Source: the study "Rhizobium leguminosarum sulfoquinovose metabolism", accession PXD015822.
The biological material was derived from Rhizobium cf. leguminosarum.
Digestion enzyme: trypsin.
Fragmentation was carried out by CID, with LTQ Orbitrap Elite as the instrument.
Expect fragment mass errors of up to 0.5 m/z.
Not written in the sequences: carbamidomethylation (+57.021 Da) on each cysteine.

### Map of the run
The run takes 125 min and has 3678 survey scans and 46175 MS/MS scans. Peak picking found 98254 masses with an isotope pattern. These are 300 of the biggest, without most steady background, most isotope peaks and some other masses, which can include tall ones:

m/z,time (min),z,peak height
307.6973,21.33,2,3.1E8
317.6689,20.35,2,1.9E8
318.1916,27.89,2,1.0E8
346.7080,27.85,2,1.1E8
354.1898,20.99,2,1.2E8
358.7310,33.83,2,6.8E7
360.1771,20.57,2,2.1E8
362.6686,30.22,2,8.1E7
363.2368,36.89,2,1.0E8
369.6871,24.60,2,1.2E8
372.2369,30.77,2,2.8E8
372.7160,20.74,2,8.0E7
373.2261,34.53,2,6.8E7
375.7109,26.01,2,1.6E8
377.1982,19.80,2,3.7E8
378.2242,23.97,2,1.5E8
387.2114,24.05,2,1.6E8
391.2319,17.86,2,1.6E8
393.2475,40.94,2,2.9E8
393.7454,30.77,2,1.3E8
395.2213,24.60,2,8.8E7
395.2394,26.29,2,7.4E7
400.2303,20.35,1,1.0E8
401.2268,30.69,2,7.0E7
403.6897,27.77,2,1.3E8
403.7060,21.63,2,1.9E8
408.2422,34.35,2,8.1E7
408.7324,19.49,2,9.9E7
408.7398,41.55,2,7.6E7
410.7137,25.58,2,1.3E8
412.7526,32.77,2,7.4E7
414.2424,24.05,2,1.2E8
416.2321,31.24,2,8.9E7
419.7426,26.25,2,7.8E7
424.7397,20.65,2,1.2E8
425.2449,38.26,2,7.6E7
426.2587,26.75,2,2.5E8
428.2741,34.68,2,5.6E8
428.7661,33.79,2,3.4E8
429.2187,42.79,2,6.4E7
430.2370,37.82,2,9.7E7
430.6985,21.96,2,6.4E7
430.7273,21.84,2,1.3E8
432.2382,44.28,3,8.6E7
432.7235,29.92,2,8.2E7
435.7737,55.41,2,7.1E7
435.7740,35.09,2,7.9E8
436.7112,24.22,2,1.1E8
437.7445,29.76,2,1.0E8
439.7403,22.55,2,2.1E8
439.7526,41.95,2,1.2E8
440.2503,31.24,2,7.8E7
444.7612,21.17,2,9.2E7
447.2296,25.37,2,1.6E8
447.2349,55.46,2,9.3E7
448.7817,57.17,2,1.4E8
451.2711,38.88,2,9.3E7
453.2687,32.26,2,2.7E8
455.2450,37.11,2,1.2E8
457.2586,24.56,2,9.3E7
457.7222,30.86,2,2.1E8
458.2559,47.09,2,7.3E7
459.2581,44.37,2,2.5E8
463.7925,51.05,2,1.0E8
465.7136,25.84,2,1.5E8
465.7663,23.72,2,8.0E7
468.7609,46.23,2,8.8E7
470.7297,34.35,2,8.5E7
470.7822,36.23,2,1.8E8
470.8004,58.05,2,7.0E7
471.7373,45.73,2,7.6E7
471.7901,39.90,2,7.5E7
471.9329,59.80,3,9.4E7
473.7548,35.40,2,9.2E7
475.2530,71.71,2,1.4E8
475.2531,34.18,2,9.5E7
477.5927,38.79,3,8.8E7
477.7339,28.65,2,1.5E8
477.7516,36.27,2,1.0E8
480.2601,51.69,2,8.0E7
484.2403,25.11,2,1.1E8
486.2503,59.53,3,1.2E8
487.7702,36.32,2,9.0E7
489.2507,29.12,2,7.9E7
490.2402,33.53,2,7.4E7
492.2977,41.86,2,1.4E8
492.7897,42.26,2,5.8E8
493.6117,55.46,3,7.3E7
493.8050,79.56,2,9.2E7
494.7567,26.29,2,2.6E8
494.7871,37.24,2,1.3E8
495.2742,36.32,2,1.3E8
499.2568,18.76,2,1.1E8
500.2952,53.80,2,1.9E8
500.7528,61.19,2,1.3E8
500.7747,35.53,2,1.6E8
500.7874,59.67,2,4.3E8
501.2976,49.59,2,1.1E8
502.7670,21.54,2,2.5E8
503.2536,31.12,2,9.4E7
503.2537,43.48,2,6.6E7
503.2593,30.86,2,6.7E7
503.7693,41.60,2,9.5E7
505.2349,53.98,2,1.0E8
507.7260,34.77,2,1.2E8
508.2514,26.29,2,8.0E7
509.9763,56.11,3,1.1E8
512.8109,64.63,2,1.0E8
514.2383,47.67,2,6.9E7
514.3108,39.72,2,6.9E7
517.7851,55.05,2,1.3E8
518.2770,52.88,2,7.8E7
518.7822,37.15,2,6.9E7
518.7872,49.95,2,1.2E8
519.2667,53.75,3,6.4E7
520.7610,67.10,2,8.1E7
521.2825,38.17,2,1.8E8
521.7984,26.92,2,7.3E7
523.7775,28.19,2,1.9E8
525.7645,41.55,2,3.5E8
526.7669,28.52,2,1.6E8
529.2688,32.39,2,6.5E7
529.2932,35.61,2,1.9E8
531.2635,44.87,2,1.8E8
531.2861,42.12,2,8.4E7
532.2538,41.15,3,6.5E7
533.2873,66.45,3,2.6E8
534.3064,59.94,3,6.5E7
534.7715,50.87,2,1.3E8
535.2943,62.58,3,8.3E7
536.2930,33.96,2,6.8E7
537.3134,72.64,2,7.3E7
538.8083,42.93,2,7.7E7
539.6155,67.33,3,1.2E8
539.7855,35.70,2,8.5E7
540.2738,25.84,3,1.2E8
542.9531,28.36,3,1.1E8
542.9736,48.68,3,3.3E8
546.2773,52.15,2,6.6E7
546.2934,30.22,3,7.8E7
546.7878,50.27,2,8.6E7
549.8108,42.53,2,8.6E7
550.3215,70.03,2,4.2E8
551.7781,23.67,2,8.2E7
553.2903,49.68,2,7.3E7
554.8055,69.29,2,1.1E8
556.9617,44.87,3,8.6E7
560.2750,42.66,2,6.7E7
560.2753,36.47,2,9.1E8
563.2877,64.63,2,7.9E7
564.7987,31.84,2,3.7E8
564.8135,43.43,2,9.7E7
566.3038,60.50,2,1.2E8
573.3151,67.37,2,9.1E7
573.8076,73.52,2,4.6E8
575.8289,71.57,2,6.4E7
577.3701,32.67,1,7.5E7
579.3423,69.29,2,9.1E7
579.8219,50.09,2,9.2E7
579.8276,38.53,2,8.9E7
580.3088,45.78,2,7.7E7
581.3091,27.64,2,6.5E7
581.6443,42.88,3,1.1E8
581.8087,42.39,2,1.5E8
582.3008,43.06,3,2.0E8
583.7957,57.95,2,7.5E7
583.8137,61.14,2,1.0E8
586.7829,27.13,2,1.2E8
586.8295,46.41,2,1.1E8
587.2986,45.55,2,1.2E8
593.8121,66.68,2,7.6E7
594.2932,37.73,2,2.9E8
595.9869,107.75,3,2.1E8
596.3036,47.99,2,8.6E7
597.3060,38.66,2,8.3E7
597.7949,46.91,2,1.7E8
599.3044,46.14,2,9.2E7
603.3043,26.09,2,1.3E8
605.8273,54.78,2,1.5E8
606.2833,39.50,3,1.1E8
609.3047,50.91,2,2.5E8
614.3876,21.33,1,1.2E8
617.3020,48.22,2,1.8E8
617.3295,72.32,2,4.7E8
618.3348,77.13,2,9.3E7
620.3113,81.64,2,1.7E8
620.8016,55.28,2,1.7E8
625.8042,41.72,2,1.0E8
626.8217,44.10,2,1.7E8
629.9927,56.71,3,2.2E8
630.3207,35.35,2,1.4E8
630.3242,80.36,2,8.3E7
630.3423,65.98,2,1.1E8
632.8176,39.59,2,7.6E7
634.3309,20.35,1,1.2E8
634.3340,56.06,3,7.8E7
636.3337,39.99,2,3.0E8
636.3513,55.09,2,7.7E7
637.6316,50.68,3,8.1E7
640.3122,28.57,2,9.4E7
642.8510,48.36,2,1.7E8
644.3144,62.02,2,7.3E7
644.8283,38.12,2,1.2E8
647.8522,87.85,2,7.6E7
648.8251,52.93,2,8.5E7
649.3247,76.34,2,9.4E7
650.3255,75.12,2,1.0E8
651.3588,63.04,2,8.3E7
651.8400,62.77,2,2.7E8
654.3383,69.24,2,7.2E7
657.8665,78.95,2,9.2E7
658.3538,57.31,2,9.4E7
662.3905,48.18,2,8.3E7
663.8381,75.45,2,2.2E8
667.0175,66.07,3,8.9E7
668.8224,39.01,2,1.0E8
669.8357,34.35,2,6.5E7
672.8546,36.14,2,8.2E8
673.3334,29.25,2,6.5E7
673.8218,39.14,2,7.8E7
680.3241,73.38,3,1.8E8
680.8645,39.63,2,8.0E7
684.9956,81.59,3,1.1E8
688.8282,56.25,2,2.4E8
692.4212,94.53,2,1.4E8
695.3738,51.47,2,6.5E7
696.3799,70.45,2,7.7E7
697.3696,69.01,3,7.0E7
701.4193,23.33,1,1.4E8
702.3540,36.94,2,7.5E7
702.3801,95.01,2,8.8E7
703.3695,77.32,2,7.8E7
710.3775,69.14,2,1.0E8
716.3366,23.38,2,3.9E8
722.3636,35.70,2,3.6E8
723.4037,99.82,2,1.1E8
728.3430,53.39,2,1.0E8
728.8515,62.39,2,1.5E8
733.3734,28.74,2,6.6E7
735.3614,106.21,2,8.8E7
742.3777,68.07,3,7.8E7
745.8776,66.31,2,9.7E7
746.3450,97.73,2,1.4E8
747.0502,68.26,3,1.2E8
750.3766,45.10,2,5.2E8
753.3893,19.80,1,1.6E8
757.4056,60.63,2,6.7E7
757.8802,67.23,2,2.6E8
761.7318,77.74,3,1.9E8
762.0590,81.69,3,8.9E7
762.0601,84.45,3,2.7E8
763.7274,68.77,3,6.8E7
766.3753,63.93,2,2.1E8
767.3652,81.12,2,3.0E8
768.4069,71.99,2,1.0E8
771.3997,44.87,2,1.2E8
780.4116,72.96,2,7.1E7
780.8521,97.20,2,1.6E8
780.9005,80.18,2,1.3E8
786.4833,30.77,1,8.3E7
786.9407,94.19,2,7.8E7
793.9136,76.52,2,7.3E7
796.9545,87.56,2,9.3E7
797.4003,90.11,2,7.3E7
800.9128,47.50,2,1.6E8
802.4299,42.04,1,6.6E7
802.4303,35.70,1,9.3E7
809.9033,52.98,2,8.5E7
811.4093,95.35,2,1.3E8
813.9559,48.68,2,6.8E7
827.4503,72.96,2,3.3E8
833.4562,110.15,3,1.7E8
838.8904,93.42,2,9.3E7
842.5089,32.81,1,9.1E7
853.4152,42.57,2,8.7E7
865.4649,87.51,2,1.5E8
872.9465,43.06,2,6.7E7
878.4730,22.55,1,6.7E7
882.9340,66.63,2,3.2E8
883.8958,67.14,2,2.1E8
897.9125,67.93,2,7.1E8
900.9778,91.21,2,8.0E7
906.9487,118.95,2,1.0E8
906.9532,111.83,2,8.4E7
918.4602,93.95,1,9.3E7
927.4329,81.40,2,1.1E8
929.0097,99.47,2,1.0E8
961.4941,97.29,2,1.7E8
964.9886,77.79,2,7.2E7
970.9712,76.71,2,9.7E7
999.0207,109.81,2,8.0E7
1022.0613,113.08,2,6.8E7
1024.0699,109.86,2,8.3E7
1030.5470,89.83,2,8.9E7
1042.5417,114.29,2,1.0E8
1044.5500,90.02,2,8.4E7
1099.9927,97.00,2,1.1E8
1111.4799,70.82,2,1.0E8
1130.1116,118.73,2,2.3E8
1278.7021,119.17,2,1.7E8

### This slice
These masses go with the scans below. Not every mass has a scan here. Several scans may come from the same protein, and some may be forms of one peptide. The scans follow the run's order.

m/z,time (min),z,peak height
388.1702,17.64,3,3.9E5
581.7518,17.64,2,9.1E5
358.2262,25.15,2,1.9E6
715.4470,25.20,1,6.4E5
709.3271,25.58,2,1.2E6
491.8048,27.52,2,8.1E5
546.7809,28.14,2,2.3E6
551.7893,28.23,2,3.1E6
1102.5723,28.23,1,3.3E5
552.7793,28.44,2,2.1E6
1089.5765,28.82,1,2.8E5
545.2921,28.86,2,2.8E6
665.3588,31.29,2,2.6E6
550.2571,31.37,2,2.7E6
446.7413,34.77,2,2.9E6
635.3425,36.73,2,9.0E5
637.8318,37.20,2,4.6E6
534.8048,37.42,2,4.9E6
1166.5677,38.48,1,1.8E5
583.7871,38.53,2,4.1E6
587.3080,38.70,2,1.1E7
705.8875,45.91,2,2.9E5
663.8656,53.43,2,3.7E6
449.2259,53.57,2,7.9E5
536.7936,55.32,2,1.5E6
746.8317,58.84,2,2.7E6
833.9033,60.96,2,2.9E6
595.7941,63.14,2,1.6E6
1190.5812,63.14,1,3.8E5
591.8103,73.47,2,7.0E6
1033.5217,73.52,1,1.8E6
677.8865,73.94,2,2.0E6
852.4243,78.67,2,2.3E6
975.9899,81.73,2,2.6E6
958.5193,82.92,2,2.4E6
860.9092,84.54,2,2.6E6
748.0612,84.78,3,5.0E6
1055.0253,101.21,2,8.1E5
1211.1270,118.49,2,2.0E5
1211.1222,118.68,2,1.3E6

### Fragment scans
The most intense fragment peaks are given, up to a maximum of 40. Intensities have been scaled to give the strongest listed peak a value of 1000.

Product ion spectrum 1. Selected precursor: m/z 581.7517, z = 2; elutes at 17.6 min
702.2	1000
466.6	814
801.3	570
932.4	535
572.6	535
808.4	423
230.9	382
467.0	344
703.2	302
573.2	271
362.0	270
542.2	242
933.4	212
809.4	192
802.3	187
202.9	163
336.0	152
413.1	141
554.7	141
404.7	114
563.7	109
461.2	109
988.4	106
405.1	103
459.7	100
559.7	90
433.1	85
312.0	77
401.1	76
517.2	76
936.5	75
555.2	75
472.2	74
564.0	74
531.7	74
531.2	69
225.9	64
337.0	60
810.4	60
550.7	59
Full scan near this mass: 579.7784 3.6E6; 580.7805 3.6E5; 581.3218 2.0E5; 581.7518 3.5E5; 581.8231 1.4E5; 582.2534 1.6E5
Labelled peaks:
702.2	y5
466.6	y7++
801.3	y6
932.4	y7
572.6	parent-H2O++
230.9	b2
703.2	y5 isotope
362.0	b3
542.2	y4
933.4	y7 isotope
802.3	y6 isotope
202.9	a2
413.1	y3
461.2	b4
988.4	b8
312.0	y2
401.1	y6++
531.7	y8++
Matches:
1. TEMVCETHR	99%

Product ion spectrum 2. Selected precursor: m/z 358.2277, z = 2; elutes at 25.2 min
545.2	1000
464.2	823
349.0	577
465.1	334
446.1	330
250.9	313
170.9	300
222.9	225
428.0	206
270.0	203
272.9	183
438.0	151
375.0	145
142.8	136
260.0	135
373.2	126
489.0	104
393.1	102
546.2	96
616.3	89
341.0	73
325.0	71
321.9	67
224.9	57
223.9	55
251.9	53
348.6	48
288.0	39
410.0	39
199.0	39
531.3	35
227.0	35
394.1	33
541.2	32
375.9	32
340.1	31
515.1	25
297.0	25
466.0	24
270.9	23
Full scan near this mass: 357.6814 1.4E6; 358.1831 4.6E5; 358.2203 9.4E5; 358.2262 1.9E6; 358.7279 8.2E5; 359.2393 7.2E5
Labelled peaks:
545.2	y5
349.0	parent-H2O++
446.1	y4
170.9	b2
428.0	b5
270.0	b3
272.9	y5++
375.0	y3
142.8	a2
546.2	y5 isotope
616.3	y6
341.0	b4
288.0	y2
410.0	b5-H2O
541.2	b6
375.9	y3 isotope
Matches:
1. VAVASIR	98%

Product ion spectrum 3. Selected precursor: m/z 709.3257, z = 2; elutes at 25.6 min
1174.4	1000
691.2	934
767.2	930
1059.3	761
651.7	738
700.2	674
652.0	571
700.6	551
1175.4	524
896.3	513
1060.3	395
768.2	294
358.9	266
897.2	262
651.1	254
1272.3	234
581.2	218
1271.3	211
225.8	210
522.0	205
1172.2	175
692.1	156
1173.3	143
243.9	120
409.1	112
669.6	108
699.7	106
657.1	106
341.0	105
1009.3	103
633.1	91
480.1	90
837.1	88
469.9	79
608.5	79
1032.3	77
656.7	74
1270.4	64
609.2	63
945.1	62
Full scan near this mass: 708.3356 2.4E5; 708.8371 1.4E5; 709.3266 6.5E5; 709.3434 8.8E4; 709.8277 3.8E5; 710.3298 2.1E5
Labelled peaks:
1174.4	y10
767.2	y7
1059.3	y9
651.7	y11++
700.2	parent-H2O++
1175.4	y10 isotope
896.3	y8
1060.3	y9 isotope
768.2	y7 isotope
358.9	b3
897.2	y8 isotope
651.1	b5
581.2	y5
1271.3	b11
225.8	b2-H2O
522.0	b4
1172.2	b10
1173.3	b10 isotope
243.9	b2
409.1	y3
341.0	b3-H2O
1009.3	b9
633.1	b5-H2O
480.1	y4
837.1	b7
Matches:
1. DKDYEGETAYVK	99%

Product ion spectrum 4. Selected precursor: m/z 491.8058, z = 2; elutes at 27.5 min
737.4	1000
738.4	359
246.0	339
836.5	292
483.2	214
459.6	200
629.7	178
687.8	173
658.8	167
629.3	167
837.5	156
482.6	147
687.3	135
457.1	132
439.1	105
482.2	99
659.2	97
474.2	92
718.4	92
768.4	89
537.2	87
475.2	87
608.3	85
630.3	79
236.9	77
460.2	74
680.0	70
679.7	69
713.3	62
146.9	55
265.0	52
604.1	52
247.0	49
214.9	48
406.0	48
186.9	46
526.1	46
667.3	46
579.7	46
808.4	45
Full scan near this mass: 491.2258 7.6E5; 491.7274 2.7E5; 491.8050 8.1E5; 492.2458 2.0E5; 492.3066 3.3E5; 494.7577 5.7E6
Labelled peaks:
737.4	b7
738.4	b7 isotope
246.0	y2
836.5	b8
837.5	b8 isotope
482.6	parent-H2O++
537.2	b5
608.3	b6
713.3	y7
146.9	y1
Matches:
1. RIPLGAEVK	70%
2. anything else	30%

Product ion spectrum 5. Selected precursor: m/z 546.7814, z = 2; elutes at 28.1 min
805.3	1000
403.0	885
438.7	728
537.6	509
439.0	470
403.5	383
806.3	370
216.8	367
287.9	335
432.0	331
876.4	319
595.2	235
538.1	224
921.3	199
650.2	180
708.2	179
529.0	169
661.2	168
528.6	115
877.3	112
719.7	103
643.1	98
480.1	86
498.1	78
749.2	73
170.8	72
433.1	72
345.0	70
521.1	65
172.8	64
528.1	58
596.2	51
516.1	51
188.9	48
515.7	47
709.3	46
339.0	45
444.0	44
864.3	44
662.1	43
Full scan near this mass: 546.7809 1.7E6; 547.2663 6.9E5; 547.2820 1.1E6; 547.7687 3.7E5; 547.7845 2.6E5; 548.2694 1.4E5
Labelled peaks:
805.3	y7
403.0	y7++
438.7	y8++
537.6	parent-H2O++
806.3	y7 isotope
216.8	b2
287.9	b3
432.0	y4
876.4	y8
595.2	y5
708.2	y6
661.2	b6
877.3	y8 isotope
643.1	b6-H2O
480.1	b5-H2O
498.1	b5
433.1	y4 isotope
596.2	y5 isotope
188.9	a2
709.3	y6 isotope
662.1	b6 isotope
Matches:
1. TDAPIYPSTK	99%

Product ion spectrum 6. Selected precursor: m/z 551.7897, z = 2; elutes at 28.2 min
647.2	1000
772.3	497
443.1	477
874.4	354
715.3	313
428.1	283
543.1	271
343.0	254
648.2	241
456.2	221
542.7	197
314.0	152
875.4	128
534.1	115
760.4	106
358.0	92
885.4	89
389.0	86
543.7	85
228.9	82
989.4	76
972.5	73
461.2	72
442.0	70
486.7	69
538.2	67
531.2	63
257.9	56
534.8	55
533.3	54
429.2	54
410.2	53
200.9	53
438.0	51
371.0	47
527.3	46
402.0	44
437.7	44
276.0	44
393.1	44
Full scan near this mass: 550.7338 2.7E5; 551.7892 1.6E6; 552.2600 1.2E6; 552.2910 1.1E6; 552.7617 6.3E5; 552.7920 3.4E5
Labelled peaks:
647.2	y6
443.1	y4-H2O
874.4	y8
428.1	a4
343.0	b3
648.2	y6 isotope
456.2	b4
542.7	parent-H2O++
875.4	y8 isotope
760.4	y7
228.9	b2
989.4	y9
972.5	y9-NH3
461.2	y4
538.2	b5-NH3
531.2	y5-NH3
527.3	a5
437.7	y8++
276.0	y2
Matches:
1. IDNIVSNAEK	99%

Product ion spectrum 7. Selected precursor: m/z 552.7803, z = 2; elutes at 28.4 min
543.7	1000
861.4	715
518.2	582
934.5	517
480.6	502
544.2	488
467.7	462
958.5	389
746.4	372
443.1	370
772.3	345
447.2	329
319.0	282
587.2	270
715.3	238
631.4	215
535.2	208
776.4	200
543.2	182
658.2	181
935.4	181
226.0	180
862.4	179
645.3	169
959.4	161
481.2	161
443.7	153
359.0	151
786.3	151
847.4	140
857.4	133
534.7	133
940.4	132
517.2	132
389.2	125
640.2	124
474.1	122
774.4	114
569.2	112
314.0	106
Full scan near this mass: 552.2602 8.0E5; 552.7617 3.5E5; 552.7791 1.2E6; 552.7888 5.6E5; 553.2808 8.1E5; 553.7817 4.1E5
Labelled peaks:
543.7	parent-H2O++
861.4	y8
518.2	y5
480.6	y9++
958.5	b10
746.4	y7
447.2	y4
319.0	y3
587.2	b6
631.4	y6
658.2	b7
226.0	b3-H2O
862.4	y8 isotope
959.4	b10 isotope
359.0	b4
786.3	b8
857.4	b9
940.4	b10-H2O
640.2	b7-H2O
474.1	b5
569.2	b6-H2O
Matches:
1. GSVDDIAQATK	99%

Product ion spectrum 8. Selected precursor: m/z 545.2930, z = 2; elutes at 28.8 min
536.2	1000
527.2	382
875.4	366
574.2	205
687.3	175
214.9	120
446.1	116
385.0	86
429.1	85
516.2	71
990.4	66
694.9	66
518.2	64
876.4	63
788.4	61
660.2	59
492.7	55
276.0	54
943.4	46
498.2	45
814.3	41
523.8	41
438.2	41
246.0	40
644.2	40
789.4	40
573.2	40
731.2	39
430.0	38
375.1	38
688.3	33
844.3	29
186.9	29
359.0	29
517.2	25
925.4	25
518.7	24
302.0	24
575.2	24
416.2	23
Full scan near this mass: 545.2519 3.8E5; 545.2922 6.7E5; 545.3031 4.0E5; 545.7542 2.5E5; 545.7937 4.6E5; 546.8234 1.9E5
Labelled peaks:
536.2	parent-H2O++
875.4	y8
574.2	y5
687.3	y6
214.9	b2
446.1	y4
385.0	b4-H2O
429.1	y4-NH3 or y8-H2O++
516.2	b5
990.4	y9
876.4	y8 isotope
788.4	y7
276.0	y2
943.4	b9
498.2	b5-H2O
814.3	b8
438.2	y8++
644.2	b6
789.4	y7 isotope
688.3	y6 isotope
517.2	b5 isotope
925.4	b9-H2O
302.0	b3
575.2	y5 isotope
Matches:
1. VDSTLQAVEK	99%

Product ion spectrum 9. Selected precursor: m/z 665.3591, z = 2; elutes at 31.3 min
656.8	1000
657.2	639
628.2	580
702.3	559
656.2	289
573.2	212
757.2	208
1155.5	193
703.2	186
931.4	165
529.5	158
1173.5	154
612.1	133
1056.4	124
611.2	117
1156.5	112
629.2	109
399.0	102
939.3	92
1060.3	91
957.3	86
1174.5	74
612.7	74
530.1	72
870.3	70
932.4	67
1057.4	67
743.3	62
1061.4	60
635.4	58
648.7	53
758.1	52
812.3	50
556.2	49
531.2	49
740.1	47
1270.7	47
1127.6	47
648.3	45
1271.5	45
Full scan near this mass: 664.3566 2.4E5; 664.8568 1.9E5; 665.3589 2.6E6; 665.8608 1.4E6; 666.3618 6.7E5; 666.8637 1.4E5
Labelled peaks:
657.2	parent-NH3++
628.2	b5
702.3	y6
656.2	parent-H2O++
573.2	y5
757.2	b6
1155.5	b10
703.2	y6 isotope
931.4	y8
1173.5	y10
1056.4	b9
611.2	b5-NH3
629.2	b5 isotope
399.0	b3
939.3	b8-H2O
1060.3	y9
957.3	b8
1174.5	y10 isotope
870.3	b7
932.4	y8 isotope
1057.4	b9 isotope
1061.4	y9 isotope
758.1	b6 isotope
556.2	y5-NH3
740.1	b6-NH3
1127.6	a10
Matches:
1. RLENDEISVVR	99%

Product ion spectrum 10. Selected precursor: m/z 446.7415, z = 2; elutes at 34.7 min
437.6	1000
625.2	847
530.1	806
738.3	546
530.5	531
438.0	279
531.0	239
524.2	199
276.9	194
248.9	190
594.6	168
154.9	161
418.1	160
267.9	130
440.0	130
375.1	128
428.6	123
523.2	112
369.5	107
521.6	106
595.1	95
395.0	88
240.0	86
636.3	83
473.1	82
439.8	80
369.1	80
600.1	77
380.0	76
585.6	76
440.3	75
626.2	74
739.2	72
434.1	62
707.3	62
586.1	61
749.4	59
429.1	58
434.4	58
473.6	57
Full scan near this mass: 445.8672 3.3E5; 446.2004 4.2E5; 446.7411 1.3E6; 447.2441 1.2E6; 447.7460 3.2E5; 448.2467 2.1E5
Labelled peaks:
437.6	parent-H2O++
625.2	y5
738.3	y6
524.2	y4
154.9	b2
418.1	y7++
267.9	b3
369.5	y6++
395.0	y3
240.0	a3
369.1	b4
626.2	y5 isotope
739.2	y6 isotope
Matches:
1. GPLTETFK	99%

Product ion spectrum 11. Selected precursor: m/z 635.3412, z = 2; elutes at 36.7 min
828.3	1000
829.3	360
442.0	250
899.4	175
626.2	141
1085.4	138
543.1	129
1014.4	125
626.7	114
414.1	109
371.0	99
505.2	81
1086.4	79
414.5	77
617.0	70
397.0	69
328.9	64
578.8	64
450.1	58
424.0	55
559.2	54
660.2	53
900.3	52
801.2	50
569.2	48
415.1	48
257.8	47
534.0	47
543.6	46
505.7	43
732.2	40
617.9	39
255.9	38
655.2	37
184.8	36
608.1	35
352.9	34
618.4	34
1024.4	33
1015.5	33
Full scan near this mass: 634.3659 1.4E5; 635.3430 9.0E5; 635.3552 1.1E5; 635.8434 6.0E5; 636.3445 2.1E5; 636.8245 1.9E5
Labelled peaks:
828.3	y8
829.3	y8 isotope
442.0	b5
899.4	y9
626.2	parent-H2O++
1085.4	y11
543.1	y11++
1014.4	y10
414.1	a5
371.0	b4
1086.4	y11 isotope
414.5	y8++
578.8	y12++
450.1	y9++
424.0	b5-H2O
559.2	y5
660.2	y6
900.3	y9 isotope
255.9	b3
1024.4	b11
1015.5	y10 isotope
Matches:
1. LAADAPATEAIAR	99%

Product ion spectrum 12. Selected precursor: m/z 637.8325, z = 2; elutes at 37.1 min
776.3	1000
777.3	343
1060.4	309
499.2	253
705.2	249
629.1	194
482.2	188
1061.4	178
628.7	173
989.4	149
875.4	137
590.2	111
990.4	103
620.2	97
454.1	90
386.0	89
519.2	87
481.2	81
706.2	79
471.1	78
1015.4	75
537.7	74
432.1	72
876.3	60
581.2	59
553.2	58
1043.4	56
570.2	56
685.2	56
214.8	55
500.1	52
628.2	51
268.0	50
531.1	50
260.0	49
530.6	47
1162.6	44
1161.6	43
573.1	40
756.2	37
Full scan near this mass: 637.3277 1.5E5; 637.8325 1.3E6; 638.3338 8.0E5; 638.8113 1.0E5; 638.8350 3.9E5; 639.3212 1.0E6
Labelled peaks:
776.3	y8
777.3	y8 isotope
1060.4	y11
499.2	b5
705.2	y7
482.2	b5-NH3
1061.4	y11 isotope
628.7	parent-H2O++
989.4	y10
875.4	y9
590.2	y6
990.4	y10 isotope
519.2	y5
481.2	b5-H2O
706.2	y7 isotope
471.1	a5
1015.4	b11
432.1	y4
876.3	y9 isotope
581.2	y12++
553.2	b6-NH3
1043.4	y11-NH3
570.2	b6
685.2	b7
500.1	b5 isotope
268.0	b3-H2O
260.0	y2
530.6	y11++
1161.6	y12
573.1	y6-NH3
756.2	b8
Matches:
1. ITANVADASGDLK	99%

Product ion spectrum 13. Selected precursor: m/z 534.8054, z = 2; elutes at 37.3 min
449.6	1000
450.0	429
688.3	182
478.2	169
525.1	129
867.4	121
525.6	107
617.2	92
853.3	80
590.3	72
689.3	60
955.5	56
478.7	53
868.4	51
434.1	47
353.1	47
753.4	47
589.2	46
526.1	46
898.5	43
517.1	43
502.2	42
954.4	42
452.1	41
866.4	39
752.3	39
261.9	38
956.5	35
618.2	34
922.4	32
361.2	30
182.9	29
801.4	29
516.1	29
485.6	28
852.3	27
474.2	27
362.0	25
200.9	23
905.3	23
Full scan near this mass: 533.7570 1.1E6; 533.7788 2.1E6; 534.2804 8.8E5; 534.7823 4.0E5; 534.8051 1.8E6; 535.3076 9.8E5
Labelled peaks:
449.6	y8++
688.3	y6
478.2	y9++
525.6	parent-H2O++
617.2	y5
689.3	y6 isotope
955.5	y9
434.1	b5-H2O
353.1	a4
898.5	y8
502.2	y4
452.1	b5
956.5	y9 isotope
618.2	y5 isotope
922.4	b9
801.4	y7
905.3	b9-NH3
Matches:
1. IGPIADNLQK	99%

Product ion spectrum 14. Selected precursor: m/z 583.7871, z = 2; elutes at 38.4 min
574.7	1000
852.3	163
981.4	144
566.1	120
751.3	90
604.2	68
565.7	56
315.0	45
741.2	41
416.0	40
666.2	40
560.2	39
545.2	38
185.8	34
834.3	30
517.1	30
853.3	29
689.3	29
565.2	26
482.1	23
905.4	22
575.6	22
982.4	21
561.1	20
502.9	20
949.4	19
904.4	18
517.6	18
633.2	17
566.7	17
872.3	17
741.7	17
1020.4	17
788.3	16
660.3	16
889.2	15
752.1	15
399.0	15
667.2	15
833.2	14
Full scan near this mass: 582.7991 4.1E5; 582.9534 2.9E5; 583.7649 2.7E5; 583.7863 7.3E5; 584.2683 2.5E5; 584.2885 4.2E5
Labelled peaks:
574.7	parent-H2O++
852.3	y8
981.4	y9
751.3	y7
604.2	y6
315.0	b3
416.0	b4
545.2	b5-H2O
185.8	b2
834.3	y8-H2O
517.1	y5
853.3	y8 isotope
482.1	y9-H2O++
982.4	y9 isotope
1020.4	b10
752.1	y7 isotope
399.0	b4-NH3
Matches:
1. NAETFSDALAK	99%

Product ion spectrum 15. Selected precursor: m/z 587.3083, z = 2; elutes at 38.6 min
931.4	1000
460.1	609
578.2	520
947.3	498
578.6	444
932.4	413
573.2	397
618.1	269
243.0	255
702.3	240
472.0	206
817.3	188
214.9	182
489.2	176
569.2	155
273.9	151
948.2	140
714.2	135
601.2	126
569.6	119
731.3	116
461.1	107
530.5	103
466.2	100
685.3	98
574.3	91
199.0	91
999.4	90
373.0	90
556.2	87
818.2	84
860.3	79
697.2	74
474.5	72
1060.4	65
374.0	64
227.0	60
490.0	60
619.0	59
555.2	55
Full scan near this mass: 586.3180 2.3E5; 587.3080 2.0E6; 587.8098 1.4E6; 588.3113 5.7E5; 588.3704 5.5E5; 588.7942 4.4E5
Relative to scan 9, the neutral mass is about 156.10 Da lighter. The peaks in common include that scan's y5, y6, y8 and y9. Shifted by that mass: that scan's b3 to 243.0 (b2 here), b5 to 472.0 (b4 here), b6 to 601.2 (b5 here), b7 to 714.2 (b6 here), b10 to 999.4 (b9 here).
Labelled peaks:
931.4	y8
460.1	y4
578.2	parent-H2O++
932.4	y8 isotope
573.2	y5
243.0	b2
702.3	y6
472.0	b4
817.3	y7
214.9	a2
273.9	y2
714.2	b6
601.2	b5
461.1	y4 isotope
530.5	y9++
466.2	y8++
685.3	y6-NH3
574.3	y5 isotope
999.4	b9
373.0	y3
556.2	y5-NH3
818.2	y7 isotope
697.2	b6-NH3
1060.4	y9
555.2	y5-H2O
Matches:
1. LENDEISVVR	99%

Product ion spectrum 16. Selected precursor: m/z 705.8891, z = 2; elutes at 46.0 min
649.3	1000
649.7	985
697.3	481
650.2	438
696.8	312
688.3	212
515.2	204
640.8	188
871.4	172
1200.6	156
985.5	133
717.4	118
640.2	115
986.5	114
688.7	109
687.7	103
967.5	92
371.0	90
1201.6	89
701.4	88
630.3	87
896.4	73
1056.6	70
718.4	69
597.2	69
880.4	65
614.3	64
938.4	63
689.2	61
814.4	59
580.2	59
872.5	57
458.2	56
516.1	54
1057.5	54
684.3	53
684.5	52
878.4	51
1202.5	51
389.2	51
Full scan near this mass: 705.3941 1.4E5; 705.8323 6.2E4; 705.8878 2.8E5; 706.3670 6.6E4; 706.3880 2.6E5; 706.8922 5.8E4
Labelled peaks:
649.3	y14++
697.3	parent-H2O++
515.2	y5
871.4	y9
1200.6	y13
985.5	y10
640.2	y14-H2O++
967.5	y10-H2O
371.0	y3
1201.6	y13 isotope
701.4	y7
896.4	b10
1056.6	y11
597.2	b7
614.3	y6
814.4	y8
580.2	b7-NH3
872.5	y9 isotope
458.2	y4
516.1	y5 isotope
1057.5	y11 isotope
684.3	y7-NH3
878.4	b10-H2O
Matches:
1. IPGSANGLSVGSPVR	99%

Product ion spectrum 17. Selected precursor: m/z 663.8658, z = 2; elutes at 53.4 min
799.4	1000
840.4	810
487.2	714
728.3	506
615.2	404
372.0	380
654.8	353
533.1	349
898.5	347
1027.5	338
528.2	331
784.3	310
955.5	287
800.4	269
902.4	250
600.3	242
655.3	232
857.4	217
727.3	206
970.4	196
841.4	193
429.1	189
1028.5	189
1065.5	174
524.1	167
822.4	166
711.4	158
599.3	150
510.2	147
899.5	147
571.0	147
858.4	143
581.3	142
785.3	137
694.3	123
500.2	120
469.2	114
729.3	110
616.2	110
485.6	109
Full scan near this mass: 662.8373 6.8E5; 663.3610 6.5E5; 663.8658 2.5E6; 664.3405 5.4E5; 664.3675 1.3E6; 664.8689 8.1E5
Labelled peaks:
799.4	y7
840.4	b8
487.2	y4
728.3	y6
372.0	y3
654.8	parent-H2O++
898.5	y8
528.2	b5
955.5	b9
800.4	y7 isotope
600.3	y5
727.3	b7
841.4	b8 isotope
429.1	b4
822.4	b8-H2O
599.3	b6
510.2	b5-H2O
899.5	y8 isotope
581.3	b6-H2O
500.2	a5
469.2	y4-H2O
729.3	y6 isotope
Matches:
1. VDTLVAQIDPQK	99%

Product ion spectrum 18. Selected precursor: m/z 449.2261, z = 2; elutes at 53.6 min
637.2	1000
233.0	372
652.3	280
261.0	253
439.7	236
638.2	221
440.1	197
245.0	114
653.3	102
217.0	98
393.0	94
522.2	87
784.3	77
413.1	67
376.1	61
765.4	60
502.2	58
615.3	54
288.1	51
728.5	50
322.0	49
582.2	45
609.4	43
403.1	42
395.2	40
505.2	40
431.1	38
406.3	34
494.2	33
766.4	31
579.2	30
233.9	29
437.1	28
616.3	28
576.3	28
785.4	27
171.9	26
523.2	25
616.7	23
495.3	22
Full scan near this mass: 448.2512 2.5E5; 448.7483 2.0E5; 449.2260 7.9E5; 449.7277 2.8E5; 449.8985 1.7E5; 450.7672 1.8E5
Labelled peaks:
637.2	y5
233.0	a2
261.0	b2
638.2	y5 isotope
440.1	parent-H2O++
393.0	y3 or y6++
522.2	y4
784.3	y6
322.0	y2
576.3	b5
785.4	y6 isotope
523.2	y4 isotope
Matches:
1. LFDEAFR	85%
2. anything else	15%

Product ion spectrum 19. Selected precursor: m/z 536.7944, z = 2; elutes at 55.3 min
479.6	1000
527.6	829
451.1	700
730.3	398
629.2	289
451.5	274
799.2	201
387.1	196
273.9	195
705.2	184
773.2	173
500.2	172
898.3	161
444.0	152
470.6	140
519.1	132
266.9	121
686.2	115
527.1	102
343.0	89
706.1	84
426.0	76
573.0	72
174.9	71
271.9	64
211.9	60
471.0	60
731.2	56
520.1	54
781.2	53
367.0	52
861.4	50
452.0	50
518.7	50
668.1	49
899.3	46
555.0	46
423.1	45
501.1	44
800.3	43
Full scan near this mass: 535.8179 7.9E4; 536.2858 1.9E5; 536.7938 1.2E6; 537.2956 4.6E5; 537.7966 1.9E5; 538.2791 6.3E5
Labelled peaks:
479.6	y8++
527.6	parent-H2O++
730.3	y6
629.2	y5
799.2	b8
387.1	y3
273.9	y2
500.2	y4
898.3	b9
444.0	b5
470.6	y8-H2O++
686.2	b7
343.0	b4
426.0	b5-H2O
573.0	b6
174.9	y1
211.9	b3
731.2	y6 isotope
781.2	b8-H2O
861.4	y7
668.1	b7-H2O
899.3	b9 isotope
555.0	b6-H2O
501.1	y4 isotope
800.3	b8 isotope
Matches:
1. GGPMTELIVR	99%

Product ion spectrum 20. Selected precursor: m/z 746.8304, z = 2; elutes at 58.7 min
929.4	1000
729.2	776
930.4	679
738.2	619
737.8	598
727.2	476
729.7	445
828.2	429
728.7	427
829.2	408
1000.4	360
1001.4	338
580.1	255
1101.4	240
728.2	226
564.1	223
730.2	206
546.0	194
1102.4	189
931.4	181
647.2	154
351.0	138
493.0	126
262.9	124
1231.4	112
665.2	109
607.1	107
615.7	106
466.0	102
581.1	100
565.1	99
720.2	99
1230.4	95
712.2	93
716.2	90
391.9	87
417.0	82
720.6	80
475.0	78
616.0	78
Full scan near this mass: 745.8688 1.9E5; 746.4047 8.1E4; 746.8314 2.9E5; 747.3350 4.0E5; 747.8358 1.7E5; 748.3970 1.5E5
Labelled peaks:
929.4	y8
930.4	y8 isotope
737.8	parent-H2O++
727.2	y6
828.2	y7
1000.4	y9
580.1	y5
1101.4	y10
728.2	y6 isotope
564.1	b5
546.0	b5-H2O
1102.4	y10 isotope
647.2	b6-H2O
351.0	y3
493.0	b4
262.9	b2
665.2	b6
615.7	y11++
466.0	y4
581.1	y5 isotope
565.1	b5 isotope
1230.4	y11
391.9	b3
475.0	b4-H2O
Matches:
1. FDETATTFNDFGK	99%

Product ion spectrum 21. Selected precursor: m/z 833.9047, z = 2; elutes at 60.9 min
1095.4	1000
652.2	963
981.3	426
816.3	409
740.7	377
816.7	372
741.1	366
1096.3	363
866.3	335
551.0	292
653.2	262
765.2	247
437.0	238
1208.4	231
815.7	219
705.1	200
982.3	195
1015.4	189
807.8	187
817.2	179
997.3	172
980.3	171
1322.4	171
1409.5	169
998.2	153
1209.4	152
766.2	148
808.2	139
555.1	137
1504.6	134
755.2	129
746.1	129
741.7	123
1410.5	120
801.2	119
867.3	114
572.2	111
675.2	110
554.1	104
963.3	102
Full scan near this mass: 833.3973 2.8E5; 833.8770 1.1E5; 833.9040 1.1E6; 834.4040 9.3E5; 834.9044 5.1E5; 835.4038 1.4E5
Labelled peaks:
1095.4	y9
652.2	y5
981.3	y8
1096.3	y9 isotope
866.3	y7
551.0	y4
653.2	y5 isotope
765.2	y6
437.0	y3
1208.4	y10
705.1	y12++
982.3	y8 isotope
1015.4	b10
997.3	b10-H2O
1322.4	y11
1409.5	y12
1209.4	y10 isotope
766.2	y6 isotope
555.1	b6-NH3
755.2	y13++
1410.5	y12 isotope
801.2	b8
867.3	y7 isotope
572.2	b6
554.1	b6-H2O
963.3	y8-H2O
Matches:
1. GTVSNLNDTITNFDR	99%

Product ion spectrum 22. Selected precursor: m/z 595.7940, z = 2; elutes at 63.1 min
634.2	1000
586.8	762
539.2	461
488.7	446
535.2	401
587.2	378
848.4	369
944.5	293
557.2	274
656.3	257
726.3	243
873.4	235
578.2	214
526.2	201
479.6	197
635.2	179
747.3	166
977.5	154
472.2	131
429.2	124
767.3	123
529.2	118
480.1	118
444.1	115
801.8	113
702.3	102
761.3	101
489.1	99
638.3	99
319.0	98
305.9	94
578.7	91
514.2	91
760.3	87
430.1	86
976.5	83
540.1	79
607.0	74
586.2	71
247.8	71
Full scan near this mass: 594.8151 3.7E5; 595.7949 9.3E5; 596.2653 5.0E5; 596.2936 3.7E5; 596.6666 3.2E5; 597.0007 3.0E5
Labelled peaks:
634.2	y5
586.8	parent-H2O++
539.2	b5-H2O
488.7	y8++
535.2	y4
848.4	y7
557.2	b5
656.3	b6
635.2	y5 isotope
747.3	y6
529.2	a5 or y9-H2O++
444.1	b4
638.3	b6-H2O
305.9	y2
976.5	y8
Matches:
1. DVQTLVNDMR	99%

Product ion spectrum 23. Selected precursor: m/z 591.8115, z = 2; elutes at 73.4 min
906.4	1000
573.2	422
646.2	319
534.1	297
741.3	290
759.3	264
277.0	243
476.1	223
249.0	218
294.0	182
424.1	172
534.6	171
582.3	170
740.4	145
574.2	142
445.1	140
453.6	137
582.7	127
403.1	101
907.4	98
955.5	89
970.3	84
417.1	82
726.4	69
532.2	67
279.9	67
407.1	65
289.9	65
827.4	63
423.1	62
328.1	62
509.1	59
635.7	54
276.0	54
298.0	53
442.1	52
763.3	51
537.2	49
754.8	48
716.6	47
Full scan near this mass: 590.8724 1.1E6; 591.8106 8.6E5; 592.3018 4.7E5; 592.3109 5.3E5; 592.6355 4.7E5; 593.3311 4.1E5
Labelled peaks:
906.4	y7
646.2	y5
741.3	y6-H2O
759.3	y6
277.0	b2
249.0	a2
424.1	b3
453.6	y7++
582.7	parent-H2O++
403.1	y3
907.4	y7 isotope
532.2	y4
407.1	b3-NH3
289.9	y2
763.3	b6-NH3
537.2	b4
Matches:
1. YLFLNEIDR	99%

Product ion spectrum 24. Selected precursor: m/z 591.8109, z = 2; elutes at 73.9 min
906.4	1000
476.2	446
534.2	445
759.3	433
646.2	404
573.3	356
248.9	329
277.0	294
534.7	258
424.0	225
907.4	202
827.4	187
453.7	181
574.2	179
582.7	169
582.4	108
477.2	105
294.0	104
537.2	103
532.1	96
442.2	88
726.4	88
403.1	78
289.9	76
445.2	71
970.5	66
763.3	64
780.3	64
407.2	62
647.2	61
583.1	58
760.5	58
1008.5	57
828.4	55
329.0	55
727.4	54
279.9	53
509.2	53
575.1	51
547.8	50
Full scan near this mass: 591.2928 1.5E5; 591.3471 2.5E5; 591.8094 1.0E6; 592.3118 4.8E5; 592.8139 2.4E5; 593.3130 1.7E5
The same precursor as scan 23. Recurring here: that scan's b4, y2, y3, y4, y5, y6, y7 and y7++.
Labelled peaks:
906.4	y7
759.3	y6
646.2	y5
248.9	a2
277.0	b2
424.0	b3
907.4	y7 isotope
453.7	y7++
582.7	parent-H2O++
537.2	b4
532.1	y4
403.1	y3
289.9	y2
763.3	b6-NH3
780.3	b6
647.2	y5 isotope
760.5	y6 isotope
1008.5	b8
509.2	a4
Matches:
1. YLFLNEIDR	99%

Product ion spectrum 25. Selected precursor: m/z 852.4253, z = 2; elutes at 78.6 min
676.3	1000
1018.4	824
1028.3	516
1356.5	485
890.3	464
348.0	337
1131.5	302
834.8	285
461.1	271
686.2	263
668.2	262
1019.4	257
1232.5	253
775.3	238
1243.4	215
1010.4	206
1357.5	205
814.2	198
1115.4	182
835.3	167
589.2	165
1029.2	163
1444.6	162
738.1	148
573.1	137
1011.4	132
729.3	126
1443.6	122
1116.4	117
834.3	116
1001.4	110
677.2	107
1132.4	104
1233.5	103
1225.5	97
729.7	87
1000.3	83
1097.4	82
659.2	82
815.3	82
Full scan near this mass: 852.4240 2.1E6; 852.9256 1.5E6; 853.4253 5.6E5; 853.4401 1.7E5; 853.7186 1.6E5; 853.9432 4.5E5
Labelled peaks:
676.3	y6
1018.4	y9
1028.3	b9
1356.5	b12
890.3	y8
348.0	y3
1131.5	y10
461.1	y4
686.2	b6
668.2	b6-H2O
1019.4	y9 isotope
1232.5	y11
775.3	y7
1243.4	b11
1010.4	b9-H2O
1357.5	b12 isotope
814.2	b7
1115.4	b10
589.2	y5
1029.2	b9 isotope
573.1	b5
1011.4	b9-H2O isotope
729.3	y13-H2O++
1443.6	b13
1116.4	b10 isotope
1001.4	y9-NH3
677.2	y6 isotope
1132.4	y10 isotope
1233.5	y11 isotope
1225.5	b11-H2O
1000.3	y9-H2O or a9
1097.4	b10-H2O
659.2	y6-NH3
815.3	b7 isotope
Matches:
1. DIDQTIQDVSQLSNK	99%

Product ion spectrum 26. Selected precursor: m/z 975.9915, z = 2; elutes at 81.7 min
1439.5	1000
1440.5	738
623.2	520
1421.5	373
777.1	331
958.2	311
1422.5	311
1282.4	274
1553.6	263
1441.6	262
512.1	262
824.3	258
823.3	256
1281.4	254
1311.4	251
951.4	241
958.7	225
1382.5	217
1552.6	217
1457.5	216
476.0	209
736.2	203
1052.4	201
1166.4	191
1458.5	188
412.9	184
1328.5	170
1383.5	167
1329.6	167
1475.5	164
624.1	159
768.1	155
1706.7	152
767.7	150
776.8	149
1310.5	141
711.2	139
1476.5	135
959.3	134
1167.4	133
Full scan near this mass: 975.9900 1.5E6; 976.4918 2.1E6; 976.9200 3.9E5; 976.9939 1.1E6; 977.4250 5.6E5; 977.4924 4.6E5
Labelled peaks:
1439.5	y13
1440.5	y13 isotope
623.2	y5
1421.5	y13-H2O
777.1	y14++
1422.5	y13-H2O isotope
512.1	b5
824.3	y15-H2O++
823.3	y7
1281.4	y11
1311.4	b13-NH3
951.4	y8
1382.5	y12
1552.6	y14
1457.5	b14-H2O
476.0	y4
736.2	y6
1052.4	y9
1166.4	y10
1458.5	b14-H2O isotope
1328.5	b13
1383.5	y12 isotope
1329.6	b13 isotope
1475.5	b14
624.1	y5 isotope
767.7	y14-H2O++
1310.5	b13-H2O
711.2	y13-H2O++
1476.5	b14 isotope
1167.4	y10 isotope
Matches:
1. VDALLGTDNTQSLFTEAR	99%

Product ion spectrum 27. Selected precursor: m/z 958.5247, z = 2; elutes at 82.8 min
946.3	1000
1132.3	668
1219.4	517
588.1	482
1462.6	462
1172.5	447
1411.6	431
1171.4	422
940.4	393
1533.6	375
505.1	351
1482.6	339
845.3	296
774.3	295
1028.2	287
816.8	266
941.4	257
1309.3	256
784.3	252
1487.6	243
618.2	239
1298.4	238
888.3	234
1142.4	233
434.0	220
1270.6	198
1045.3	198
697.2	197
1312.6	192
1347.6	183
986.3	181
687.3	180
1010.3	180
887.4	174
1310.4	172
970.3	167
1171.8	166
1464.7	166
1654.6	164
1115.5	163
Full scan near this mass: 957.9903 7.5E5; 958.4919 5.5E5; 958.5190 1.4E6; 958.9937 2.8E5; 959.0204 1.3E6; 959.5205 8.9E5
Labelled peaks:
946.3	y9
1132.3	y11
1219.4	y12
1462.6	y14
1411.6	b14
1533.6	y15
505.1	y5
1482.6	b15
845.3	y8
816.8	y16++
784.3	b8
618.2	y6
1298.4	b13
434.0	y4
1270.6	a13
1045.3	y10
697.2	b7
1347.6	y13
970.3	b10
1654.6	b17
1115.5	y11-NH3
Matches:
1. AVIVADQSSVTNLLATADK	90%

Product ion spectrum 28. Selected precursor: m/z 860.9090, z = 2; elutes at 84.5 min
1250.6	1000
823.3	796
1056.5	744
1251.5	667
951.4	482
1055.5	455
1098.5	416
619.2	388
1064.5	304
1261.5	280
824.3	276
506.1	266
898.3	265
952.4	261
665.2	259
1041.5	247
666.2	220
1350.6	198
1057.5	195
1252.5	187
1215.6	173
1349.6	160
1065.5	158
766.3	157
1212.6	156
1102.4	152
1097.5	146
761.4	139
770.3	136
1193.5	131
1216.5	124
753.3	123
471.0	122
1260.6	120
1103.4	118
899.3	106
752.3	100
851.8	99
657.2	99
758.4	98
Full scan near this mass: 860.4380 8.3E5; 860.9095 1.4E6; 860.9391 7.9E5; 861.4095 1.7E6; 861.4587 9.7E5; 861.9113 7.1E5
Labelled peaks:
1250.6	y11
823.3	y7
1251.5	y11 isotope
951.4	y8
619.2	y5
1064.5	y9
824.3	y7 isotope
506.1	y4
898.3	b9
952.4	y8 isotope
1215.6	b12
1349.6	y12
1065.5	y9 isotope
766.3	y6
1102.4	b11
770.3	b8
1193.5	y10
1216.5	b12 isotope
753.3	b8-NH3
471.0	b5
1103.4	b11 isotope
899.3	b9 isotope
752.3	b8-H2O
851.8	parent-H2O++
657.2	b7
Matches:
1. ANDAVGELQGFIEDSR	99%

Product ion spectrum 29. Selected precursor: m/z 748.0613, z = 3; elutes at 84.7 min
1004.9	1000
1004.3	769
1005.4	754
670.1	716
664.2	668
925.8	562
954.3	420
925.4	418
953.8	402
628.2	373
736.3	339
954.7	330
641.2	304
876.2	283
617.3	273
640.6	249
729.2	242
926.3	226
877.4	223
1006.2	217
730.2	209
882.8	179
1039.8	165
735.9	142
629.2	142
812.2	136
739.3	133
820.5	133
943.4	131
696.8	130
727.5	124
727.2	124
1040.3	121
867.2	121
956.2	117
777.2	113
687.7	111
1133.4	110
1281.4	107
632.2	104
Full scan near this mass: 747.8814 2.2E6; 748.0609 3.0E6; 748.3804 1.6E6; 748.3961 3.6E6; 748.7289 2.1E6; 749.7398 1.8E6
Labelled peaks:
1004.9	y20++
670.1	y20+++
925.8	y18++
954.3	y19++
820.5	y16++
1040.3	y21++
777.2	y15++
Matches:
1. YATGPISQILELGSGTGIHAEK	90%

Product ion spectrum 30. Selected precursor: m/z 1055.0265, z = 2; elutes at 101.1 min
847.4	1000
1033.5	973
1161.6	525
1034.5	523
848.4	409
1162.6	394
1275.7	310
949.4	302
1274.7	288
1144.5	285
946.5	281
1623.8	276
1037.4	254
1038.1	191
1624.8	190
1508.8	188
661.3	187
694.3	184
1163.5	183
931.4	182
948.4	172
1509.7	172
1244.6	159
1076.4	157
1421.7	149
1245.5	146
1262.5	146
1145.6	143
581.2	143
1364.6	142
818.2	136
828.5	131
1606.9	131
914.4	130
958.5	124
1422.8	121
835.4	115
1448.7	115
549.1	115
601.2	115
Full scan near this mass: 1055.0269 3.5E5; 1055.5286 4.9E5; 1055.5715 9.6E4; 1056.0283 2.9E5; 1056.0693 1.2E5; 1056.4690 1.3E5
Labelled peaks:
847.4	y8
1033.5	y10
1161.6	y11
1034.5	y10 isotope
848.4	y8 isotope
1162.6	y11 isotope
1274.7	y12
1144.5	y11-NH3
946.5	y9
1623.8	y15
1624.8	y15 isotope
1508.8	y14
661.3	y6
1163.5	b11
931.4	b9-NH3
948.4	b9
1509.7	y14 isotope
1244.6	b12-H2O
1076.4	b10
1421.7	y13
1262.5	b12
1145.6	y11-NH3 isotope
581.2	y11++
818.2	b8-NH3
1422.8	y13 isotope
835.4	b8
1448.7	b14
601.2	b6
Matches:
1. NSGNIDSFLQSVGELSNTVK	90%

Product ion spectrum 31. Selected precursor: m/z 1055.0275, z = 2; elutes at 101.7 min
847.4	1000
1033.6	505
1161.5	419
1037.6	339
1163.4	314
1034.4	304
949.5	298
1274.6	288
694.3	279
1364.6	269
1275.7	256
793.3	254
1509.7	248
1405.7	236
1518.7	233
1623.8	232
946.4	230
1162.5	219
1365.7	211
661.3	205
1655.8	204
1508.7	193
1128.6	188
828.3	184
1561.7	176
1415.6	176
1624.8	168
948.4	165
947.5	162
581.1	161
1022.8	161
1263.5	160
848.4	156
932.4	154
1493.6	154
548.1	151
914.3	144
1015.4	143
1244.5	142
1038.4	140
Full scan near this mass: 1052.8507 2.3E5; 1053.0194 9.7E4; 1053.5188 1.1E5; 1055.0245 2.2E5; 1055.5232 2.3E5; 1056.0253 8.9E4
The same precursor as scan 30. Recurring here: scan 30's y6, y8, y9, y10, y11, y12, y14 and y15.
Labelled peaks:
847.4	y8
1033.6	y10
1161.5	y11
1163.4	b11
1034.4	y10 isotope
1274.6	y12
1275.7	y12 isotope
1623.8	y15
946.4	y9
1162.5	y11 isotope
661.3	y6
1508.7	y14
1561.7	b15
1624.8	y15 isotope
948.4	b9
947.5	y9 isotope
848.4	y8 isotope
548.1	y5
1015.4	y10-H2O
1244.5	b12-H2O
Matches:
1. NSGNIDSFLQSVGELSNTVK	90%

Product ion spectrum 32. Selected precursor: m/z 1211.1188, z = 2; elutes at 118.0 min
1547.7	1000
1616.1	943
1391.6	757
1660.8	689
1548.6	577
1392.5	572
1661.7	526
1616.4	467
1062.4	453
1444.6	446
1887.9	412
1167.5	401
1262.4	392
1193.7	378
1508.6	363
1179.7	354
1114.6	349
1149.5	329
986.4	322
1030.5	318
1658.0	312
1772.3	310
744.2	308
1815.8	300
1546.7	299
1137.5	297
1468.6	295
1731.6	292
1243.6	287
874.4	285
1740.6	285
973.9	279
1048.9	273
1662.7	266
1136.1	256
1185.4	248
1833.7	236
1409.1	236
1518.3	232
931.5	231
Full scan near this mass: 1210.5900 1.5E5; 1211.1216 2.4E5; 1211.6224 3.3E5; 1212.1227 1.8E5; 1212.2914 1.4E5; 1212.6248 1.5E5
Labelled peaks:
1547.7	y15
1391.6	y13
1660.8	y16
1548.6	y15 isotope
1392.5	y13 isotope
1661.7	y16 isotope
1062.4	y10
1262.4	y12
1149.5	y11
1030.5	b11
1815.8	b18-H2O
874.4	b9
1833.7	b18
931.5	b10
Matches:
1. IAEAGYGVLGVELSETMLAAAMPK	90%

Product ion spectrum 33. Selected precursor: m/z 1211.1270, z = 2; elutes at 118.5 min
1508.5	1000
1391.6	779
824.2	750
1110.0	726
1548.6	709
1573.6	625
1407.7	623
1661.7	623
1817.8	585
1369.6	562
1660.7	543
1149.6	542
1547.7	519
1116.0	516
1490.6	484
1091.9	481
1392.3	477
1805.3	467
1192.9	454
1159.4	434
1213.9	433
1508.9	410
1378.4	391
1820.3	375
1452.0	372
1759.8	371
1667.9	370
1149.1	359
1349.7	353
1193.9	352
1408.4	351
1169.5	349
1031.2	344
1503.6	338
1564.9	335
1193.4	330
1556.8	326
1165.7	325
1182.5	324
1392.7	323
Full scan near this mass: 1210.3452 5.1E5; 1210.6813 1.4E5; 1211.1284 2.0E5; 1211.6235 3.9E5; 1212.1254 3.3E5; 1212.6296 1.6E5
The same precursor as scan 32. Recurring here: that scan's y11, y13, y15 and y16.
Labelled peaks:
1391.6	y13
1661.7	y16 isotope
1660.7	y16
1149.6	y11
1547.7	y15
1490.6	y14
1159.4	b12
1759.8	y17
Matches:
1. IAEAGYGVLGVELSETMLAAAMPK	90%

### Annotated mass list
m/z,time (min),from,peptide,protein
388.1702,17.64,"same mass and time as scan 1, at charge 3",TEMVCETHR,SAM-dependent methyltransferase (A0A1L3ZC03)
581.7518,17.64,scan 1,TEMVCETHR,SAM-dependent methyltransferase (A0A1L3ZC03)
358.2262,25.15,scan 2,VAVASIR,MCE family protein (A0A7Y2R634)
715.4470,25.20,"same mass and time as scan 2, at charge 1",VAVASIR,MCE family protein (A0A7Y2R634)
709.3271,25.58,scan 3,DKDYEGETAYVK,SAM-dependent methyltransferase (A0A1L3ZC03)
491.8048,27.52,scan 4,RIPLGAEVK (uncertain),"Hsp20/alpha crystallin family protein (A0A7Y2W7K5), if the peptide is right"
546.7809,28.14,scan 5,TDAPIYPSTK,MCE family protein (A0A7Y2R634)
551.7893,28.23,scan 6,IDNIVSNAEK,MCE family protein (A0A7Y2R634)
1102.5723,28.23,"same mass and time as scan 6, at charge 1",IDNIVSNAEK,MCE family protein (A0A7Y2R634)
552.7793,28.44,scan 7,GSVDDIAQATK,MCE family protein (A0A7Y2R634)
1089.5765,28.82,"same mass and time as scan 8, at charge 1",VDSTLQAVEK,MCE family protein (A0A7Y2R634)
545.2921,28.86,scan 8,VDSTLQAVEK,MCE family protein (A0A7Y2R634)
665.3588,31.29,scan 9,RLENDEISVVR,SAM-dependent methyltransferase (A0A1L3ZC03)
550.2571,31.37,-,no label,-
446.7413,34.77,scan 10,GPLTETFK,MCE family protein (A0A7Y2R634)
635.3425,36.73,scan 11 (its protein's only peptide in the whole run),LAADAPATEAIAR,Cobalt ABC transporter ATP-binding protein (A0A179BGD5) (rests on one peptide)
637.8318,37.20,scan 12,ITANVADASGDLK,MCE family protein (A0A7Y2R634)
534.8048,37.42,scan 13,IGPIADNLQK,MCE family protein (A0A7Y2R634)
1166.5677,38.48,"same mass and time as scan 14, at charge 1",NAETFSDALAK,MCE family protein (A0A7Y2R634)
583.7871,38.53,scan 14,NAETFSDALAK,MCE family protein (A0A7Y2R634)
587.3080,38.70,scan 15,LENDEISVVR,SAM-dependent methyltransferase (A0A1L3ZC03)
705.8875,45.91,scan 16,IPGSANGLSVGSPVR,MCE family protein (A0A7Y2R634)
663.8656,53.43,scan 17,VDTLVAQIDPQK,MCE family protein (A0A7Y2R634)
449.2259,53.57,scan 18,LFDEAFR,Hsp20/alpha crystallin family protein (A0A7Y2W7K5)
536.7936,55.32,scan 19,GGPMTELIVR,MCE family protein (A0A7Y2R634)
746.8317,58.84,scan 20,FDETATTFNDFGK,MCE family protein (A0A7Y2R634)
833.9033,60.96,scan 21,GTVSNLNDTITNFDR,MCE family protein (A0A7Y2R634)
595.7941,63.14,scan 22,DVQTLVNDMR,MCE family protein (A0A7Y2R634)
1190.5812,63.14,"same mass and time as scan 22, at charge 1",DVQTLVNDMR,MCE family protein (A0A7Y2R634)
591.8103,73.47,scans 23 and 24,YLFLNEIDR,SAM-dependent methyltransferase (A0A1L3ZC03)
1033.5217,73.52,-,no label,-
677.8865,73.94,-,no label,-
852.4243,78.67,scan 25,DIDQTIQDVSQLSNK,MCE family protein (A0A7Y2R634)
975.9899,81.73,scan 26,VDALLGTDNTQSLFTEAR,MCE family protein (A0A7Y2R634)
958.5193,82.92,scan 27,AVIVADQSSVTNLLATADK,MCE family protein (A0A7Y2R634)
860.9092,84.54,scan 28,ANDAVGELQGFIEDSR,MCE family protein (A0A7Y2R634)
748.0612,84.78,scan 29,YATGPISQILELGSGTGIHAEK,SAM-dependent methyltransferase (A0A1L3ZC03)
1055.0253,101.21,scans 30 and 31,NSGNIDSFLQSVGELSNTVK,MCE family protein (A0A7Y2R634)
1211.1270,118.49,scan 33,IAEAGYGVLGVELSETMLAAAMPK,SAM-dependent methyltransferase (A0A1L3ZC03)
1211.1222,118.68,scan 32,IAEAGYGVLGVELSETMLAAAMPK,SAM-dependent methyltransferase (A0A1L3ZC03)

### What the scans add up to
- Scans 1, 3, 9, 15, 23, 24, 29, 32 and 33: 7 peptides of SAM-dependent methyltransferase (BMW22_17570, A0A1L3ZC03, Rhizobium leguminosarum). These scans cover residues 18-29, 35-80, 161-171, 200-208 and 211-219 of its 256 residues.
- Scans 2, 5, 6, 7, 8, 10, 12, 13, 14, 16, 17, 19, 20, 21, 22, 25, 26, 27, 28, 30 and 31: 20 peptides of MCE family protein (HLI17_17215, A0A7Y2R634, Rhizobium laguerreae). These scans cover residues 34-58, 88-97, 134-152, 157-211, 217-226, 236-258, 264-276, 285-296, 299-309, 313-319, 331-345, 360-377, 394-403 and 411-435 of its 456 residues.